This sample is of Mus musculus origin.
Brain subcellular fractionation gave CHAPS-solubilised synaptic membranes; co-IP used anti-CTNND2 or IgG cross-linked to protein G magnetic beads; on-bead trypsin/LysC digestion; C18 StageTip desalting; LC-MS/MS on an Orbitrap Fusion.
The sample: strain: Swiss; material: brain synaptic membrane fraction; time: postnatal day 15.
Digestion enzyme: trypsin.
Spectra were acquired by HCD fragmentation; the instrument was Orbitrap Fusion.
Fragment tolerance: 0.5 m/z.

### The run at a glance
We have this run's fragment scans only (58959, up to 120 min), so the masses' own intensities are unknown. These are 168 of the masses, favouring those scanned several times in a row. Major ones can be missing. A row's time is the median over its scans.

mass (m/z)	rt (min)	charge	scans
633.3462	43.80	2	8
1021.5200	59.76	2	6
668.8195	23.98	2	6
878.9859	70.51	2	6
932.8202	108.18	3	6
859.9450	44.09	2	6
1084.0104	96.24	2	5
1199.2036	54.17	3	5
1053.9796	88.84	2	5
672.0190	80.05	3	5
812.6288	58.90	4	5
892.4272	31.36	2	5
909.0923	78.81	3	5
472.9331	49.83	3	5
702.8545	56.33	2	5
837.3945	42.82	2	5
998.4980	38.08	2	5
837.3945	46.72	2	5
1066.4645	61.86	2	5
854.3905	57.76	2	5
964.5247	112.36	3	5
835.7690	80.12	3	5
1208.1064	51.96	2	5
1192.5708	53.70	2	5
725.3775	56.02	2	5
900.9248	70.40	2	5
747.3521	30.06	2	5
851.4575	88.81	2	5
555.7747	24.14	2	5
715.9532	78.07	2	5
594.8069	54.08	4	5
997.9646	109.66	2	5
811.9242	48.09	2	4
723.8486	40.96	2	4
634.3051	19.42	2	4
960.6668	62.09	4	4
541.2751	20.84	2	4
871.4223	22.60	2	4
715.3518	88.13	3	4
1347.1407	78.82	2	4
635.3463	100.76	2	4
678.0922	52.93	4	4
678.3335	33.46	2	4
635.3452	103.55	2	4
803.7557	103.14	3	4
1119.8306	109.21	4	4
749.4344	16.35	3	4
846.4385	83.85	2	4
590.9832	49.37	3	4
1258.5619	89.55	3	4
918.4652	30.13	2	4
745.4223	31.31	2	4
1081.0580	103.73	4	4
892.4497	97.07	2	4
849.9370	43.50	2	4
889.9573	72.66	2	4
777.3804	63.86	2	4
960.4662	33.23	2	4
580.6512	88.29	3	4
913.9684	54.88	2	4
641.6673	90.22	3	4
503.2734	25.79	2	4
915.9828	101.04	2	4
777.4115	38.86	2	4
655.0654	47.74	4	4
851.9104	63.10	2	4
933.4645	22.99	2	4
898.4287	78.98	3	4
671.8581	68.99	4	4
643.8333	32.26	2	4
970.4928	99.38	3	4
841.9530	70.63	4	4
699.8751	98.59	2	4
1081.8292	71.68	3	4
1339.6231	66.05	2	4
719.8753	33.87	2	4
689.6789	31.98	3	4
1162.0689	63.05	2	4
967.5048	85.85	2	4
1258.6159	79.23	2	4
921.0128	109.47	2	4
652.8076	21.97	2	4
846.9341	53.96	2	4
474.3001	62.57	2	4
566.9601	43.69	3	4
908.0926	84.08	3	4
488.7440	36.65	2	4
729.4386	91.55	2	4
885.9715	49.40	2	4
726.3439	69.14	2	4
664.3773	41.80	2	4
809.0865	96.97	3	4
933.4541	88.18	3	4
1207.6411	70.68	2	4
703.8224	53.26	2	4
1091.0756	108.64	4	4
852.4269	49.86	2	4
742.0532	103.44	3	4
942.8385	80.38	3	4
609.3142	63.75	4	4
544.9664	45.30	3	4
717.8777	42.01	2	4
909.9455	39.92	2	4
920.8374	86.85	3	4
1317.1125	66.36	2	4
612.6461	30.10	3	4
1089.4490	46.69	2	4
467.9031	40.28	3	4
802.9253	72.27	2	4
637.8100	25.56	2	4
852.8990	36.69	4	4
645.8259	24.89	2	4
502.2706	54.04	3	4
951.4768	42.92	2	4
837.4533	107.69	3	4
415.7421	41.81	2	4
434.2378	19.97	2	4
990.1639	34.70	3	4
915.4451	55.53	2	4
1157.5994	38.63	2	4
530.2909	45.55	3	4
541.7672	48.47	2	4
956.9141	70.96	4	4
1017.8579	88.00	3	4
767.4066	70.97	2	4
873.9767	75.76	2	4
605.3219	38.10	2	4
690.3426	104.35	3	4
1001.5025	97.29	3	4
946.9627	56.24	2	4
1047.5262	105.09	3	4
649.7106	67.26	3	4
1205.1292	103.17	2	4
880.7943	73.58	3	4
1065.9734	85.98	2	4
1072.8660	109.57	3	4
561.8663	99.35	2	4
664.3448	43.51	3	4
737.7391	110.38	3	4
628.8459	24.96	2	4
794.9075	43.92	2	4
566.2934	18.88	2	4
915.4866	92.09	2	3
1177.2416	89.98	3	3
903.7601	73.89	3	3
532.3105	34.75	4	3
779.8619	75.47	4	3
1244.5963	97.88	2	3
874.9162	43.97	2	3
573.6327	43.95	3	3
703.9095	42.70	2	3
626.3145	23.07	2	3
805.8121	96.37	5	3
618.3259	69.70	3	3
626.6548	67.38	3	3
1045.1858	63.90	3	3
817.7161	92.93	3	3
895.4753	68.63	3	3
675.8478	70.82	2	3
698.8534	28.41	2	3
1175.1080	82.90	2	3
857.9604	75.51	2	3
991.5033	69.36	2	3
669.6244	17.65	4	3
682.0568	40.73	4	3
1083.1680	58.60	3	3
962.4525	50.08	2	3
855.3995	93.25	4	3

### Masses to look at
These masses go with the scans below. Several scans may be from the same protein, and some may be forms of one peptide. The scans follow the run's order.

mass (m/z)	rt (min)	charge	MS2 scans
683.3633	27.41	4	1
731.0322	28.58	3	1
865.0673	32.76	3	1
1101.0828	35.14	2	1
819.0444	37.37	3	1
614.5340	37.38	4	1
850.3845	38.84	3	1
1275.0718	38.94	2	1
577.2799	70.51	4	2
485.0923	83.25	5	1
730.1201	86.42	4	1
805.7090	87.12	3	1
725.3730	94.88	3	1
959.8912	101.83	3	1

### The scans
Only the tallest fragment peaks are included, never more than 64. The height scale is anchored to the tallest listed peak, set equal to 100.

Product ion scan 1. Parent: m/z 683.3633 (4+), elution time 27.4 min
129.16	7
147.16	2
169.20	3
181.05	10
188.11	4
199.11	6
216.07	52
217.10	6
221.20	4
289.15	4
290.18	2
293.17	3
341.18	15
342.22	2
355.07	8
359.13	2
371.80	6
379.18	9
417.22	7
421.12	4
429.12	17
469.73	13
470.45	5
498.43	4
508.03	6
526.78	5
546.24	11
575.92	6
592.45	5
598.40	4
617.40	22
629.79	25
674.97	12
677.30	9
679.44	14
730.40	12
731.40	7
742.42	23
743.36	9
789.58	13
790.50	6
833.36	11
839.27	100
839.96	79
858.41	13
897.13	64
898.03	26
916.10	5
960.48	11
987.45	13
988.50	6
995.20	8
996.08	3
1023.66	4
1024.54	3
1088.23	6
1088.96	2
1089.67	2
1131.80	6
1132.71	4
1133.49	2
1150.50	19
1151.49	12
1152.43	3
Interpretation: SQPPRVPQASPRPYSSGPVGSEKPPK, probability 90%
Source protein: Kalirin (Kalrn, A2CG49)
Peak labels:
129.16	7	y1-H2O
147.16	2	y1
169.20	3	unassigned
181.05	10	unassigned
188.11	4	a2
199.11	6	b2-NH3
216.07	52	b2
217.10	6	unassigned
221.20	4	unassigned
289.15	4	unassigned
290.18	2	unassigned
293.17	3	unassigned
341.18	15	y3
342.22	2	unassigned
355.07	8	unassigned
359.13	2	unassigned
371.80	6	y7++
379.18	9	unassigned
417.22	7	unassigned
421.12	4	unassigned
429.12	17	unassigned
469.73	13	y9++
470.45	5	unassigned
498.43	4	y10++
508.03	6	unassigned
526.78	5	unassigned
546.24	11	unassigned
575.92	6	unassigned
592.45	5	unassigned
598.40	4	y5
617.40	22	unassigned
629.79	25	unassigned
674.97	12	unassigned
677.30	9	unassigned
679.44	14	unassigned
730.40	12	unassigned
731.40	7	unassigned
742.42	23	y7
743.36	9	y7 M+1
789.58	13	unassigned
790.50	6	unassigned
833.36	11	unassigned
839.27	100	y24+++
839.96	79	unassigned
858.41	13	unassigned
897.13	64	b17++
898.03	26	unassigned
916.10	5	unassigned
960.48	11	unassigned
987.45	13	unassigned
988.50	6	unassigned
995.20	8	b19++
996.08	3	unassigned
1023.66	4	b20++
1024.54	3	unassigned
1088.23	6	unassigned
1088.96	2	unassigned
1089.67	2	unassigned
1131.80	6	b22++
1132.71	4	unassigned
1133.49	2	unassigned
1150.50	19	unassigned
1151.49	12	unassigned
1152.43	3	unassigned

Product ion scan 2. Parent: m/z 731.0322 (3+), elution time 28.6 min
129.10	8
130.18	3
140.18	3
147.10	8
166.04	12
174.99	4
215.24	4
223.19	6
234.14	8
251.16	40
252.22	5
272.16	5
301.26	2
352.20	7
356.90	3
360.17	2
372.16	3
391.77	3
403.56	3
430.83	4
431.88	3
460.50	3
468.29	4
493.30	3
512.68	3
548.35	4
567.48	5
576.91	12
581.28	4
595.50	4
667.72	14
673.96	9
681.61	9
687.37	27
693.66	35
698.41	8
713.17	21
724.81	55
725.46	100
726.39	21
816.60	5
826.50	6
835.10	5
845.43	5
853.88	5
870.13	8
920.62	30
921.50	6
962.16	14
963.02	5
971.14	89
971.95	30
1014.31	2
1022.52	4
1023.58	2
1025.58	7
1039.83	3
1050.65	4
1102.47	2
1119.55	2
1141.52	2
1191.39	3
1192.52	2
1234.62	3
Interpretation: IHTTSDGVSSVSERELASSTK, probability 90%
Source protein: Neurobeachin (Nbea, Q9EPN1)
Peak labels:
129.10	8	y1-H2O
130.18	3	unassigned
140.18	3	unassigned
147.10	8	y1
166.04	12	unassigned
174.99	4	unassigned
215.24	4	unassigned
223.19	6	a2
234.14	8	unassigned
251.16	40	b2
252.22	5	unassigned
272.16	5	unassigned
301.26	2	unassigned
352.20	7	b3
356.90	3	unassigned
360.17	2	unassigned
372.16	3	unassigned
391.77	3	unassigned
403.56	3	unassigned
430.83	4	unassigned
431.88	3	unassigned
460.50	3	unassigned
468.29	4	unassigned
493.30	3	unassigned
512.68	3	unassigned
548.35	4	unassigned
567.48	5	unassigned
576.91	12	unassigned
581.28	4	unassigned
595.50	4	unassigned
667.72	14	unassigned
673.96	9	unassigned
681.61	9	unassigned
687.37	27	y20-H2O+++
693.66	35	y20+++
698.41	8	unassigned
713.17	21	unassigned
724.81	55	unassigned
725.46	100	prec-H2O+++
726.39	21	unassigned
816.60	5	unassigned
826.50	6	y16++
835.10	5	unassigned
845.43	5	unassigned
853.88	5	unassigned
870.13	8	y17++
920.62	30	y18++
921.50	6	unassigned
962.16	14	y19-H2O++
963.02	5	unassigned
971.14	89	y19++
971.95	30	unassigned
1014.31	2	unassigned
1022.52	4	unassigned
1023.58	2	unassigned
1025.58	7	unassigned
1039.83	3	unassigned
1050.65	4	unassigned
1102.47	2	unassigned
1119.55	2	unassigned
1141.52	2	unassigned
1191.39	3	unassigned
1192.52	2	unassigned
1234.62	3	unassigned

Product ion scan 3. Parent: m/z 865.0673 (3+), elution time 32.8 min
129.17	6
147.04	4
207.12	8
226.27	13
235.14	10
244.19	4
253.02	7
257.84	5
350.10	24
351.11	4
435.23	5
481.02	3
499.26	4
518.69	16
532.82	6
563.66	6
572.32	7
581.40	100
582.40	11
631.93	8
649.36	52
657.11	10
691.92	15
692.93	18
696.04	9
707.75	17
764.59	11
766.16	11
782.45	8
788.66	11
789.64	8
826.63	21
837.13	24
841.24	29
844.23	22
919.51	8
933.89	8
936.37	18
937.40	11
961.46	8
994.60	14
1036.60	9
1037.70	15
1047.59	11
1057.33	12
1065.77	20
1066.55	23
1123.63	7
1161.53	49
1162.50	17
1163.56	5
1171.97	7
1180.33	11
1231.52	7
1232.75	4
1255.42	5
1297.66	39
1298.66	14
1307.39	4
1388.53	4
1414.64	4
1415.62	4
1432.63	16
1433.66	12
Interpretation: SFDLGSPKPGDETTPQGDSADEKSK, probability 99%
Source protein: Kalirin (Kalrn, A2CG49)
Peak labels:
129.17	6	y1-H2O
147.04	4	y1
207.12	8	a2
226.27	13	unassigned
235.14	10	b2
244.19	4	unassigned
253.02	7	unassigned
257.84	5	unassigned
350.10	24	b3
351.11	4	b3 M+1
435.23	5	a4
481.02	3	unassigned
499.26	4	unassigned
518.69	16	unassigned
532.82	6	y10++
563.66	6	unassigned
572.32	7	unassigned
581.40	100	y11++
582.40	11	unassigned
631.93	8	y12++
649.36	52	unassigned
657.11	10	unassigned
691.92	15	unassigned
692.93	18	unassigned
696.04	9	unassigned
707.75	17	b14-H2O++
764.59	11	y7
766.16	11	unassigned
782.45	8	unassigned
788.66	11	unassigned
789.64	8	unassigned
826.63	21	unassigned
837.13	24	unassigned
841.24	29	unassigned
844.23	22	unassigned
919.51	8	y9-NH3
933.89	8	unassigned
936.37	18	y9
937.40	11	y9 M+1
961.46	8	unassigned
994.60	14	b20++
1036.60	9	unassigned
1037.70	15	y20++
1047.59	11	unassigned
1057.33	12	unassigned
1065.77	20	y21++
1066.55	23	unassigned
1123.63	7	unassigned
1161.53	49	y11
1162.50	17	y11 M+1
1163.56	5	unassigned
1171.97	7	unassigned
1180.33	11	y23++ or b23++
1231.52	7	unassigned
1232.75	4	unassigned
1255.42	5	unassigned
1297.66	39	unassigned
1298.66	14	unassigned
1307.39	4	unassigned
1388.53	4	unassigned
1414.64	4	b14-H2O
1415.62	4	unassigned
1432.63	16	b14
1433.66	12	b14 M+1

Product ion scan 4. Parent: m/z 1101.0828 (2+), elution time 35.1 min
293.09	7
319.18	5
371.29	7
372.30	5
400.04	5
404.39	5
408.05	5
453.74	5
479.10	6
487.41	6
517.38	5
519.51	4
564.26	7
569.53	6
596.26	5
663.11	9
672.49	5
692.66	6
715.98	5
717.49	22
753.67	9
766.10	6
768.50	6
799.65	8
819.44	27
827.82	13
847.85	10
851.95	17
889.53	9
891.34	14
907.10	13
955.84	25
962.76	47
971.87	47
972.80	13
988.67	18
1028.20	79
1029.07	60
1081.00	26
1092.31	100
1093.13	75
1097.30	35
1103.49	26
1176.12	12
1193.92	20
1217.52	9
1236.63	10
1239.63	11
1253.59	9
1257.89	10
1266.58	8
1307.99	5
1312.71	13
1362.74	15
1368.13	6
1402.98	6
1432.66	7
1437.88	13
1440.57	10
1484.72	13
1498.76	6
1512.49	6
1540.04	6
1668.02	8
Interpretation: YEELQVTVGRHGDSLKEIK, probability 99%
Source protein: Keratin, type II cytoskeletal 2 epidermal (KRT2, P35908, Homo sapiens) (or a close relative), a common contaminant
Peak labels:
293.09	7	b2
319.18	5	unassigned
371.29	7	y3-H2O
372.30	5	unassigned
400.04	5	unassigned
404.39	5	unassigned
408.05	5	unassigned
453.74	5	unassigned
479.10	6	unassigned
487.41	6	unassigned
517.38	5	y4
519.51	4	unassigned
564.26	7	unassigned
569.53	6	unassigned
596.26	5	unassigned
663.11	9	unassigned
672.49	5	unassigned
692.66	6	unassigned
715.98	5	unassigned
717.49	22	y6
753.67	9	unassigned
766.10	6	unassigned
768.50	6	unassigned
799.65	8	unassigned
819.44	27	unassigned
827.82	13	unassigned
847.85	10	unassigned
851.95	17	unassigned
889.53	9	y8
891.34	14	unassigned
907.10	13	b16++
955.84	25	unassigned
962.76	47	b17-H2O++ or b8
971.87	47	b17++
972.80	13	unassigned
988.67	18	unassigned
1028.20	79	b18++
1029.07	60	unassigned
1081.00	26	unassigned
1092.31	100	prec-H2O++
1093.13	75	unassigned
1097.30	35	unassigned
1103.49	26	unassigned
1176.12	12	unassigned
1193.92	20	unassigned
1217.52	9	unassigned
1236.63	10	unassigned
1239.63	11	y11
1253.59	9	unassigned
1257.89	10	unassigned
1266.58	8	unassigned
1307.99	5	unassigned
1312.71	13	b11
1362.74	15	unassigned
1368.13	6	unassigned
1402.98	6	unassigned
1432.66	7	unassigned
1437.88	13	unassigned
1440.57	10	unassigned
1484.72	13	b13
1498.76	6	unassigned
1512.49	6	unassigned
1540.04	6	unassigned
1668.02	8	unassigned

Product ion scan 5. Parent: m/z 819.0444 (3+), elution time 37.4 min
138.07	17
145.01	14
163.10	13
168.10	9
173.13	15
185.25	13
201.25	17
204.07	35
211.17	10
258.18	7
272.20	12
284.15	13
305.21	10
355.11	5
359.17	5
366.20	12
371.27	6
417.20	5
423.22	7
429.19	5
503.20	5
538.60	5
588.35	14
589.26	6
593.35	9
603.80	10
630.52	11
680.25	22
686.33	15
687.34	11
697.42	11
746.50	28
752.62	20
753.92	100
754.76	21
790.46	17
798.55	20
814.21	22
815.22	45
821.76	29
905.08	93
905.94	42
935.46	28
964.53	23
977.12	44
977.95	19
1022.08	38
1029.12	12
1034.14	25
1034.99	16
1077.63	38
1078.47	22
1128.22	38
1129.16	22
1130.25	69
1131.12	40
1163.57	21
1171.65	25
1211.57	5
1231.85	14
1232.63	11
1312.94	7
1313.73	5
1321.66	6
Interpretation: ISTSNGSPGFDYHQPGDKFDASK, probability 90%
Source protein: Kalirin (Kalrn, A2CG49)
Peak labels:
138.07	17	unassigned
145.01	14	unassigned
163.10	13	unassigned
168.10	9	unassigned
173.13	15	a2
185.25	13	unassigned
201.25	17	b2
204.07	35	unassigned
211.17	10	unassigned
258.18	7	unassigned
272.20	12	unassigned
284.15	13	b3-H2O or y5++
305.21	10	y3
355.11	5	unassigned
359.17	5	unassigned
366.20	12	unassigned
371.27	6	b4-H2O
417.20	5	unassigned
423.22	7	unassigned
429.19	5	unassigned
503.20	5	b5
538.60	5	unassigned
588.35	14	unassigned
589.26	6	unassigned
593.35	9	unassigned
603.80	10	y16+++
630.52	11	unassigned
680.25	22	unassigned
686.33	15	unassigned
687.34	11	unassigned
697.42	11	unassigned
746.50	28	b14++
752.62	20	y21+++
753.92	100	unassigned
754.76	21	unassigned
790.46	17	unassigned
798.55	20	unassigned
814.21	22	unassigned
815.22	45	unassigned
821.76	29	unassigned
905.08	93	y16++
905.94	42	unassigned
935.46	28	unassigned
964.53	23	y9
977.12	44	y18++
977.95	19	unassigned
1022.08	38	unassigned
1029.12	12	unassigned
1034.14	25	y19++
1034.99	16	unassigned
1077.63	38	y20++
1078.47	22	unassigned
1128.22	38	y21++
1129.16	22	unassigned
1130.25	69	unassigned
1131.12	40	unassigned
1163.57	21	unassigned
1171.65	25	y22++
1211.57	5	y11-H2O
1231.85	14	unassigned
1232.63	11	unassigned
1312.94	7	unassigned
1313.73	5	unassigned
1321.66	6	unassigned

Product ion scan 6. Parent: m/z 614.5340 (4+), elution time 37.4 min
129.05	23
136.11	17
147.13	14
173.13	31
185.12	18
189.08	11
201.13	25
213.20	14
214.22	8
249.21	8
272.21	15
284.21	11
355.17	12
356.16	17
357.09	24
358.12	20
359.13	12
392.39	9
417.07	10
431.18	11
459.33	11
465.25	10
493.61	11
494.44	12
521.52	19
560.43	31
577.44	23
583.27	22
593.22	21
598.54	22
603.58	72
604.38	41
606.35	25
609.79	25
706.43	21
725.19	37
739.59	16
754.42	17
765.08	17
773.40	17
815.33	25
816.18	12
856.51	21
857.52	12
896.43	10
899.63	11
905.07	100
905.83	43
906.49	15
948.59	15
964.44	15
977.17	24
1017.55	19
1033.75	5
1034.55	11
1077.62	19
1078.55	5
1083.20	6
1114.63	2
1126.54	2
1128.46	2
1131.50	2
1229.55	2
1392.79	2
Same neutral mass as scan 5, at another charge and at about the same time. The peaks in common include scan 5's b2, y9, y16++, y16+++, y18++, y19++, y20++ and y21++.
Interpretation: ISTSNGSPGFDYHQPGDKFDASK, probability 99%
Source protein: Kalirin (Kalrn, A2CG49)
Peak labels:
129.05	23	y1-H2O
136.11	17	Y immonium
147.13	14	y1
173.13	31	a2
185.12	18	unassigned
189.08	11	unassigned
201.13	25	b2
213.20	14	unassigned
214.22	8	unassigned
249.21	8	unassigned
272.21	15	unassigned
284.21	11	b3-H2O or y5++
355.17	12	unassigned
356.16	17	unassigned
357.09	24	unassigned
358.12	20	unassigned
359.13	12	unassigned
392.39	9	unassigned
417.07	10	unassigned
431.18	11	unassigned
459.33	11	unassigned
465.25	10	y12+++
493.61	11	unassigned
494.44	12	unassigned
521.52	19	unassigned
560.43	31	b6
577.44	23	unassigned
583.27	22	unassigned
593.22	21	unassigned
598.54	22	unassigned
603.58	72	y16+++
604.38	41	unassigned
606.35	25	y11-H2O++
609.79	25	unassigned
706.43	21	unassigned
725.19	37	unassigned
739.59	16	unassigned
754.42	17	y13++
765.08	17	unassigned
773.40	17	a9
815.33	25	unassigned
816.18	12	unassigned
856.51	21	y15++
857.52	12	unassigned
896.43	10	unassigned
899.63	11	unassigned
905.07	100	y16++
905.83	43	unassigned
906.49	15	unassigned
948.59	15	y17++ or b10
964.44	15	y9
977.17	24	y18++
1017.55	19	unassigned
1033.75	5	y19++
1034.55	11	unassigned
1077.62	19	y20++
1078.55	5	unassigned
1083.20	6	unassigned
1114.63	2	unassigned
1126.54	2	unassigned
1128.46	2	y21++
1131.50	2	unassigned
1229.55	2	y11
1392.79	2	y12

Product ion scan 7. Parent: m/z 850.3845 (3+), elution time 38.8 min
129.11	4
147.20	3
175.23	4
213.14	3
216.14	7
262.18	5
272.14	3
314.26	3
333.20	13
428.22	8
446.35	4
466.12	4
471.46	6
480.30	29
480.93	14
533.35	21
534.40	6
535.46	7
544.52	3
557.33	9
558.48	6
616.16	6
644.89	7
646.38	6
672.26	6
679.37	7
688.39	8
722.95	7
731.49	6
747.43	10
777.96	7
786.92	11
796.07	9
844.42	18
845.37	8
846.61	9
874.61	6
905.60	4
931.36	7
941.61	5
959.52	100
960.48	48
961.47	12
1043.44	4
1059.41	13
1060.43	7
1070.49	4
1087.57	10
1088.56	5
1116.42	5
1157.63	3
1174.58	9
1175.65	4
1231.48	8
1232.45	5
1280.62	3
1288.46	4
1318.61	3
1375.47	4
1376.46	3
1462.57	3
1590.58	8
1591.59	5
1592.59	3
Interpretation: RDGVEDGDSQGDGSSQPDTISIASR, probability 99%
Source protein: Kalirin (Kalrn, A2CG49)
Peak labels:
129.11	4	a1
147.20	3	unassigned
175.23	4	y1
213.14	3	unassigned
216.14	7	unassigned
262.18	5	y2
272.14	3	b2
314.26	3	unassigned
333.20	13	y3
428.22	8	unassigned
446.35	4	y4
466.12	4	b9++
471.46	6	unassigned
480.30	29	y9++
480.93	14	unassigned
533.35	21	y5
534.40	6	y5 M+1
535.46	7	unassigned
544.52	3	y10++
557.33	9	b5
558.48	6	unassigned
616.16	6	b12++
644.89	7	b13++
646.38	6	y6
672.26	6	b6
679.37	7	b14-H2O++
688.39	8	b14++
722.95	7	b15-H2O++
731.49	6	unassigned
747.43	10	y7
777.96	7	unassigned
786.92	11	b16-H2O++
796.07	9	b16++
844.42	18	unassigned
845.37	8	unassigned
846.61	9	unassigned
874.61	6	unassigned
905.60	4	unassigned
931.36	7	b9
941.61	5	unassigned
959.52	100	y9
960.48	48	y9 M+1
961.47	12	unassigned
1043.44	4	b21-H2O++
1059.41	13	b10
1060.43	7	b10 M+1
1070.49	4	y10-NH3
1087.57	10	y10
1088.56	5	y10 M+1
1116.42	5	b11
1157.63	3	y11-NH3
1174.58	9	y11
1175.65	4	y11 M+1
1231.48	8	b12
1232.45	5	b12 M+1
1280.62	3	unassigned
1288.46	4	b13
1318.61	3	y13
1375.47	4	b14
1376.46	3	b14 M+1
1462.57	3	b15
1590.58	8	b16
1591.59	5	b16 M+1
1592.59	3	unassigned

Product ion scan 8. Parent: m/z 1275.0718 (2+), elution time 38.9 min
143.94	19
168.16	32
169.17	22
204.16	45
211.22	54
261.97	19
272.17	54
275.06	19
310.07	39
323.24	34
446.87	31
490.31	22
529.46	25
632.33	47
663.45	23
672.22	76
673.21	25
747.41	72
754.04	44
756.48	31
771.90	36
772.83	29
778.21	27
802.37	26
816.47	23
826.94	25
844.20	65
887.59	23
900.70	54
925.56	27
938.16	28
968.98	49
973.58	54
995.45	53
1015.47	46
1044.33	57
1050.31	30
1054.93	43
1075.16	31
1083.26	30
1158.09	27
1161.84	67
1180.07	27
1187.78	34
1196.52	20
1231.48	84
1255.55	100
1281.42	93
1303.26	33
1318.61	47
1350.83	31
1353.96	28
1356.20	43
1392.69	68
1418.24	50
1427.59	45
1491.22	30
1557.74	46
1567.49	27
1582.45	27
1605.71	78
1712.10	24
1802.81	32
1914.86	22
Same neutral mass as scan 7, at another charge and at about the same time. Recurring here: scan 7's b2, b6, b12, y2, y7 and y13.
Interpretation: RDGVEDGDSQGDGSSQPDTISIASR, probability 90%
Source protein: Kalirin (Kalrn, A2CG49)
Peak labels:
143.94	19	unassigned
168.16	32	unassigned
169.17	22	unassigned
204.16	45	unassigned
211.22	54	unassigned
261.97	19	y2
272.17	54	b2
275.06	19	unassigned
310.07	39	unassigned
323.24	34	unassigned
446.87	31	unassigned
490.31	22	unassigned
529.46	25	unassigned
632.33	47	unassigned
663.45	23	unassigned
672.22	76	b6
673.21	25	b6 M+1
747.41	72	y7
754.04	44	unassigned
756.48	31	unassigned
771.90	36	unassigned
772.83	29	unassigned
778.21	27	unassigned
802.37	26	unassigned
816.47	23	unassigned
826.94	25	unassigned
844.20	65	unassigned
887.59	23	unassigned
900.70	54	unassigned
925.56	27	unassigned
938.16	28	unassigned
968.98	49	unassigned
973.58	54	unassigned
995.45	53	unassigned
1015.47	46	unassigned
1044.33	57	unassigned
1050.31	30	unassigned
1054.93	43	unassigned
1075.16	31	unassigned
1083.26	30	unassigned
1158.09	27	unassigned
1161.84	67	unassigned
1180.07	27	unassigned
1187.78	34	unassigned
1196.52	20	unassigned
1231.48	84	b12
1255.55	100	unassigned
1281.42	93	unassigned
1303.26	33	unassigned
1318.61	47	y13
1350.83	31	unassigned
1353.96	28	unassigned
1356.20	43	unassigned
1392.69	68	unassigned
1418.24	50	unassigned
1427.59	45	unassigned
1491.22	30	unassigned
1557.74	46	unassigned
1567.49	27	unassigned
1582.45	27	unassigned
1605.71	78	unassigned
1712.10	24	unassigned
1802.81	32	unassigned
1914.86	22	unassigned

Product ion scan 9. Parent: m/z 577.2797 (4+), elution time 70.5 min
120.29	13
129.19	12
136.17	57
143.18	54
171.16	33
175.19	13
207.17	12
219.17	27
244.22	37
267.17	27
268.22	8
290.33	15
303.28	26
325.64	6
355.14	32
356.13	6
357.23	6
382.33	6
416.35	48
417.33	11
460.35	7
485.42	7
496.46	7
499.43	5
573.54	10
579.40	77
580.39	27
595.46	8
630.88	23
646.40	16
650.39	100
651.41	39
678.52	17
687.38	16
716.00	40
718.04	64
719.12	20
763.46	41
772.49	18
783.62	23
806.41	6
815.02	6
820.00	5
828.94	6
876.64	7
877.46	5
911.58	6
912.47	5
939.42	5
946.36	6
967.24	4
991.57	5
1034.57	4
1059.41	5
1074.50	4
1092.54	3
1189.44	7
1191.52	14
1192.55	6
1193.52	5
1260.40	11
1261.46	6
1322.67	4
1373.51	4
Interpretation: SVGQNYLNVWPGAM[+15.9949]DDWLPK, probability 35%
Source protein: PRAME like 15 (Pramel15, B1ARV6), if the peptide is right
Peak labels:
120.29	13	unassigned
129.19	12	y1-H2O
136.17	57	Y immonium
143.18	54	unassigned
171.16	33	unassigned
175.19	13	unassigned
207.17	12	unassigned
219.17	27	unassigned
244.22	37	y2 or b3
267.17	27	unassigned
268.22	8	unassigned
290.33	15	unassigned
303.28	26	unassigned
325.64	6	unassigned
355.14	32	b4-NH3
356.13	6	b4-NH3 M+1
357.23	6	unassigned
382.33	6	unassigned
416.35	48	unassigned
417.33	11	unassigned
460.35	7	unassigned
485.42	7	unassigned
496.46	7	y8++
499.43	5	unassigned
573.54	10	y10++
579.40	77	unassigned
580.39	27	unassigned
595.46	8	unassigned
630.88	23	unassigned
646.40	16	unassigned
650.39	100	unassigned
651.41	39	unassigned
678.52	17	unassigned
687.38	16	unassigned
716.00	40	y12++
718.04	64	unassigned
719.12	20	unassigned
763.46	41	unassigned
772.49	18	unassigned
783.62	23	unassigned
806.41	6	unassigned
815.02	6	unassigned
820.00	5	unassigned
828.94	6	unassigned
876.64	7	b8
877.46	5	unassigned
911.58	6	unassigned
912.47	5	unassigned
939.42	5	unassigned
946.36	6	unassigned
967.24	4	unassigned
991.57	5	y8
1034.57	4	unassigned
1059.41	5	unassigned
1074.50	4	unassigned
1092.54	3	unassigned
1189.44	7	unassigned
1191.52	14	unassigned
1192.55	6	unassigned
1193.52	5	unassigned
1260.40	11	unassigned
1261.46	6	unassigned
1322.67	4	unassigned
1373.51	4	unassigned

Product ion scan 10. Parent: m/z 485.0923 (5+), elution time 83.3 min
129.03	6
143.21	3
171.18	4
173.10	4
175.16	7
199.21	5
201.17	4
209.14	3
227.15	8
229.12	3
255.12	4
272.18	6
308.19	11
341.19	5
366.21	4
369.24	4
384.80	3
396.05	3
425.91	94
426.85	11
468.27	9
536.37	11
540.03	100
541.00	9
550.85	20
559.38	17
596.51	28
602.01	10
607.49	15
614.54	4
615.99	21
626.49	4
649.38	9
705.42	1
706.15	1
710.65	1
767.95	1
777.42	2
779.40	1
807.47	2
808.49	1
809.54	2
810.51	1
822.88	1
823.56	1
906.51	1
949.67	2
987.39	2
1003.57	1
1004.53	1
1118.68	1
Interpretation: VAHLDIKPENLLIDLRIPVPR, probability 99%
Source protein: Kalirin (Kalrn, A2CG49)
Peak labels:
129.03	6	unassigned
143.21	3	a2
171.18	4	b2
173.10	4	unassigned
175.16	7	y1
199.21	5	unassigned
201.17	4	unassigned
209.14	3	unassigned
227.15	8	unassigned
229.12	3	unassigned
255.12	4	y2-NH3
272.18	6	y2
308.19	11	b3
341.19	5	unassigned
366.21	4	unassigned
369.24	4	y6++
384.80	3	unassigned
396.05	3	unassigned
425.91	94	y7++
426.85	11	unassigned
468.27	9	y4
536.37	11	b5
540.03	100	y9++
541.00	9	unassigned
550.85	20	unassigned
559.38	17	b10++
596.51	28	y10++
602.01	10	unassigned
607.49	15	unassigned
614.54	4	unassigned
615.99	21	b11++
626.49	4	unassigned
649.38	9	b6
705.42	1	unassigned
706.15	1	unassigned
710.65	1	unassigned
767.95	1	unassigned
777.42	2	unassigned
779.40	1	unassigned
807.47	2	unassigned
808.49	1	unassigned
809.54	2	unassigned
810.51	1	unassigned
822.88	1	unassigned
823.56	1	unassigned
906.51	1	unassigned
949.67	2	unassigned
987.39	2	unassigned
1003.57	1	b9
1004.53	1	unassigned
1118.68	1	unassigned

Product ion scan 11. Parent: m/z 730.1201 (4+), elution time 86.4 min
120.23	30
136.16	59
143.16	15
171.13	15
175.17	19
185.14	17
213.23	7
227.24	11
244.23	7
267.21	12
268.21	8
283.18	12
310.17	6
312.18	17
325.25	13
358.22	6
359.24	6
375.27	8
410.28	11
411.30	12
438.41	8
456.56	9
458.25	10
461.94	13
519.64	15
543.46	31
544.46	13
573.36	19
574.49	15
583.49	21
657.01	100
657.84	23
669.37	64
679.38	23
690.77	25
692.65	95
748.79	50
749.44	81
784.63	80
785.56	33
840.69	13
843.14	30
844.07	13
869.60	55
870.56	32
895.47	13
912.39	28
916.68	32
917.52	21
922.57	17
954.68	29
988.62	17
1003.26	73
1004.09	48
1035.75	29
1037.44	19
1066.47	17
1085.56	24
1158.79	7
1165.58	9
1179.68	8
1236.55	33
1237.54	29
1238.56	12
Interpretation: VASDTQFYPGLGLALAFQDGSVHMVHR as its M+1 isotope, probability 99%
Source protein: Mediator of RNA polymerase II transcription subunit 16 (Med16, Q6PGF3)
Peak labels:
120.23	30	F immonium
136.16	59	Y immonium
143.16	15	a2
171.13	15	b2
175.17	19	y1
185.14	17	unassigned
213.23	7	unassigned
227.24	11	unassigned
244.23	7	unassigned
267.21	12	unassigned
268.21	8	unassigned
283.18	12	unassigned
310.17	6	unassigned
312.18	17	y2
325.25	13	unassigned
358.22	6	unassigned
359.24	6	unassigned
375.27	8	b7++
410.28	11	unassigned
411.30	12	y3
438.41	8	unassigned
456.56	9	unassigned
458.25	10	unassigned
461.94	13	y8++
519.64	15	unassigned
543.46	31	unassigned
544.46	13	unassigned
573.36	19	unassigned
574.49	15	unassigned
583.49	21	y10++
657.01	100	y11++
657.84	23	unassigned
669.37	64	y19+++
679.38	23	y5
690.77	25	unassigned
692.65	95	y12++
748.79	50	y13++
749.44	81	unassigned
784.63	80	y14++
785.56	33	unassigned
840.69	13	unassigned
843.14	30	unassigned
844.07	13	unassigned
869.60	55	y16++
870.56	32	unassigned
895.47	13	b8-NH3
912.39	28	b8
916.68	32	unassigned
917.52	21	unassigned
922.57	17	y8
954.68	29	y18++
988.62	17	unassigned
1003.26	73	y19++
1004.09	48	unassigned
1035.75	29	unassigned
1037.44	19	y9
1066.47	17	b10
1085.56	24	unassigned
1158.79	7	unassigned
1165.58	9	y10
1179.68	8	unassigned
1236.55	33	b12
1237.54	29	b12 M+1
1238.56	12	unassigned

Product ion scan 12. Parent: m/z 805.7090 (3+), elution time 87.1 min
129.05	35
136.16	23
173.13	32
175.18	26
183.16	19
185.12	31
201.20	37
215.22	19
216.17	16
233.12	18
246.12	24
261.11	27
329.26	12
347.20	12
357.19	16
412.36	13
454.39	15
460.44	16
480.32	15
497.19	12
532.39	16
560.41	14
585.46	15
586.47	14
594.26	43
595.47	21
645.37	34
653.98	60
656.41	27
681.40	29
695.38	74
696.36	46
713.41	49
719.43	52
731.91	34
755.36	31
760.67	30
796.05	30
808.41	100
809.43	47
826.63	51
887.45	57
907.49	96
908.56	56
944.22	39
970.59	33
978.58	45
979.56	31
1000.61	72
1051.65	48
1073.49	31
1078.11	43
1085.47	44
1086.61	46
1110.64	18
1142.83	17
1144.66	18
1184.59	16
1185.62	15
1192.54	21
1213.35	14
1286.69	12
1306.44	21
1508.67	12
Interpretation: MEDEMDRLATNMAVITNFSAR, probability 99%
Source protein: Vacuolar protein sorting-associated protein 51 homolog (Vps51, Q3UVL4)
Peak labels:
129.05	35	unassigned
136.16	23	unassigned
173.13	32	unassigned
175.18	26	y1
183.16	19	unassigned
185.12	31	unassigned
201.20	37	unassigned
215.22	19	unassigned
216.17	16	unassigned
233.12	18	a2
246.12	24	y2
261.11	27	b2
329.26	12	unassigned
347.20	12	unassigned
357.19	16	unassigned
412.36	13	unassigned
454.39	15	b7++ or y8++
460.44	16	unassigned
480.32	15	y4
497.19	12	unassigned
532.39	16	unassigned
560.41	14	unassigned
585.46	15	unassigned
586.47	14	unassigned
594.26	43	y5
595.47	21	unassigned
645.37	34	unassigned
653.98	60	b11++
656.41	27	unassigned
681.40	29	unassigned
695.38	74	y6
696.36	46	unassigned
713.41	49	unassigned
719.43	52	b12++
731.91	34	unassigned
755.36	31	unassigned
760.67	30	unassigned
796.05	30	unassigned
808.41	100	y7
809.43	47	y7 M+1
826.63	51	unassigned
887.45	57	unassigned
907.49	96	y8
908.56	56	y8 M+1
944.22	39	unassigned
970.59	33	unassigned
978.58	45	y9
979.56	31	y9 M+1
1000.61	72	unassigned
1051.65	48	unassigned
1073.49	31	b9-H2O
1078.11	43	y19++
1085.47	44	b19++
1086.61	46	unassigned
1110.64	18	unassigned
1142.83	17	y20++
1144.66	18	unassigned
1184.59	16	unassigned
1185.62	15	unassigned
1192.54	21	b10
1213.35	14	unassigned
1286.69	12	unassigned
1306.44	21	b11
1508.67	12	b13

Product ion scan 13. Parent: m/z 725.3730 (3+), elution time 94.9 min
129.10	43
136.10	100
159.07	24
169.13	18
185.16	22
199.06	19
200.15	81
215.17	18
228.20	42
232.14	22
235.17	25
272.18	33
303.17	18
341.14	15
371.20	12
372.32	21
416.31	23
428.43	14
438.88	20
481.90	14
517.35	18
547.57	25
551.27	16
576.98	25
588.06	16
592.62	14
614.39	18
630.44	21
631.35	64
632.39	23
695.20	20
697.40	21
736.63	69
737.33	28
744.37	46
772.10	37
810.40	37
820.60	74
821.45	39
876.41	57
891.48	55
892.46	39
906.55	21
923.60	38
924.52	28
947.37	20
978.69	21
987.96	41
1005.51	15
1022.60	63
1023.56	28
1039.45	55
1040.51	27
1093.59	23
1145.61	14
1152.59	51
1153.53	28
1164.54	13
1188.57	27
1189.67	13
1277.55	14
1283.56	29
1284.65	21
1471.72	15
Interpretation: REISNFEYLMFLNTIAGR, probability 99%
Source protein: Neurobeachin (Nbea, Q9EPN1) (or a close relative)
Peak labels:
129.10	43	a1
136.10	100	Y immonium
159.07	24	unassigned
169.13	18	unassigned
185.16	22	unassigned
199.06	19	unassigned
200.15	81	b3++
215.17	18	y2-NH3
228.20	42	unassigned
232.14	22	y2
235.17	25	unassigned
272.18	33	unassigned
303.17	18	y3
341.14	15	unassigned
371.20	12	a3
372.32	21	unassigned
416.31	23	y4
428.43	14	unassigned
438.88	20	b7++
481.90	14	unassigned
517.35	18	y5
547.57	25	unassigned
551.27	16	unassigned
576.98	25	b9++
588.06	16	unassigned
592.62	14	unassigned
614.39	18	y6-NH3
630.44	21	unassigned
631.35	64	y6
632.39	23	y6 M+1
695.20	20	unassigned
697.40	21	unassigned
736.63	69	unassigned
737.33	28	unassigned
744.37	46	y7
772.10	37	b12++
810.40	37	unassigned
820.60	74	b13-H2O++
821.45	39	unassigned
876.41	57	b7
891.48	55	y8
892.46	39	y8 M+1
906.55	21	unassigned
923.60	38	unassigned
924.52	28	unassigned
947.37	20	unassigned
978.69	21	unassigned
987.96	41	unassigned
1005.51	15	y9-NH3
1022.60	63	y9
1023.56	28	y9 M+1
1039.45	55	b8
1040.51	27	b8 M+1
1093.59	23	unassigned
1145.61	14	unassigned
1152.59	51	b9
1153.53	28	b9 M+1
1164.54	13	unassigned
1188.57	27	unassigned
1189.67	13	unassigned
1277.55	14	unassigned
1283.56	29	b10
1284.65	21	b10 M+1
1471.72	15	unassigned

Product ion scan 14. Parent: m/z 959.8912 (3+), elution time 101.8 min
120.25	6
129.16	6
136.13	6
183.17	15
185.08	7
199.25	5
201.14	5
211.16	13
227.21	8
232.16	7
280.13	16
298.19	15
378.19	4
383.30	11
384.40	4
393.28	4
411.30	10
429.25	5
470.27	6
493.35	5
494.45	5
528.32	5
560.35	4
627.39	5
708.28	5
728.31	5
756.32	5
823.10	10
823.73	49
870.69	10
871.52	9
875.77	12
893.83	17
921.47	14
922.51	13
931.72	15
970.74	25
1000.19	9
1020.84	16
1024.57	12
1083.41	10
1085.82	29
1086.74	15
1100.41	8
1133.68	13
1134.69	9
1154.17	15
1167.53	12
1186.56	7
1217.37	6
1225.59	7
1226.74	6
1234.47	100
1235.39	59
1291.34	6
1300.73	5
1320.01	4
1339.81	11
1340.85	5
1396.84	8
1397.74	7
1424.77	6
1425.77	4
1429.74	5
Interpretation: LSPLPSLMVVTPLAQIKQPMTLGTITK, probability 90%
Source protein: BCAS3 microtubule associated cell migration factor (Bcas3, Q8CCN5)
Peak labels:
120.25	6	unassigned
129.16	6	y1-H2O
136.13	6	unassigned
183.17	15	b2-H2O
185.08	7	unassigned
199.25	5	unassigned
201.14	5	b2
211.16	13	unassigned
227.21	8	unassigned
232.16	7	unassigned
280.13	16	b3-H2O
298.19	15	b3
378.19	4	unassigned
383.30	11	a4
384.40	4	unassigned
393.28	4	b4-H2O
411.30	10	b4
429.25	5	unassigned
470.27	6	unassigned
493.35	5	unassigned
494.45	5	unassigned
528.32	5	unassigned
560.35	4	unassigned
627.39	5	unassigned
708.28	5	b7
728.31	5	unassigned
756.32	5	unassigned
823.10	10	unassigned
823.73	49	unassigned
870.69	10	y16++
871.52	9	unassigned
875.77	12	unassigned
893.83	17	unassigned
921.47	14	y17++ or b9-NH3
922.51	13	unassigned
931.72	15	unassigned
970.74	25	y18++
1000.19	9	unassigned
1020.84	16	unassigned
1024.57	12	unassigned
1083.41	10	unassigned
1085.82	29	y20++
1086.74	15	unassigned
1100.41	8	unassigned
1133.68	13	unassigned
1134.69	9	unassigned
1154.17	15	unassigned
1167.53	12	unassigned
1186.56	7	unassigned
1217.37	6	unassigned
1225.59	7	unassigned
1226.74	6	unassigned
1234.47	100	y23++
1235.39	59	unassigned
1291.34	6	unassigned
1300.73	5	unassigned
1320.01	4	unassigned
1339.81	11	unassigned
1340.85	5	unassigned
1396.84	8	unassigned
1397.74	7	unassigned
1424.77	6	unassigned
1425.77	4	unassigned
1429.74	5	unassigned

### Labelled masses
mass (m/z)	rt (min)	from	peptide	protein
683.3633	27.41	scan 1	SQPPRVPQASPRPYSSGPVGSEKPPK	Kalrn
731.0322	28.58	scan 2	IHTTSDGVSSVSERELASSTK	Nbea
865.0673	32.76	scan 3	SFDLGSPKPGDETTPQGDSADEKSK	Kalrn
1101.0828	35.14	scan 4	YEELQVTVGRHGDSLKEIK	KRT2 of Homo sapiens (or a close relative), a contaminant
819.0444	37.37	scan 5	ISTSNGSPGFDYHQPGDKFDASK	Kalrn
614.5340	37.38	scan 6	ISTSNGSPGFDYHQPGDKFDASK	Kalrn
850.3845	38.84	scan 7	RDGVEDGDSQGDGSSQPDTISIASR	Kalrn
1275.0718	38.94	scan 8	RDGVEDGDSQGDGSSQPDTISIASR	Kalrn
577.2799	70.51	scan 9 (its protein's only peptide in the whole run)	SVGQNYLNVWPGAM[+15.9949]DDWLPK (only a guess)	Pramel15, if the peptide is right (rests on one peptide)
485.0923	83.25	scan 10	VAHLDIKPENLLIDLRIPVPR	Kalrn
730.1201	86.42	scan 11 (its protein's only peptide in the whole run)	VASDTQFYPGLGLALAFQDGSVHMVHR as its M+1 isotope	Med16 (rests on one peptide)
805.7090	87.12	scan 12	MEDEMDRLATNMAVITNFSAR	Vps51
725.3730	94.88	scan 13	REISNFEYLMFLNTIAGR	Nbea (or a close relative)
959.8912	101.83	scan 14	LSPLPSLMVVTPLAQIKQPMTLGTITK	Bcas3

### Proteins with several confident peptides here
- Scans 1, 3, 5, 6, 7, 8 and 10: 5 peptides of Kalirin (Kalrn, A2CG49). These scans cover residues 1582-1606, 1771-1795, 2224-2249, 2262-2284 and 2771-2791 of its 2964 residues.
- Scans 2 and 13: 2 peptides of Neurobeachin (Nbea, Q9EPN1). These scans cover residues 1200-1220 and 2282-2299 of its 2936 residues. 1 of the peptides could also come from a close relative.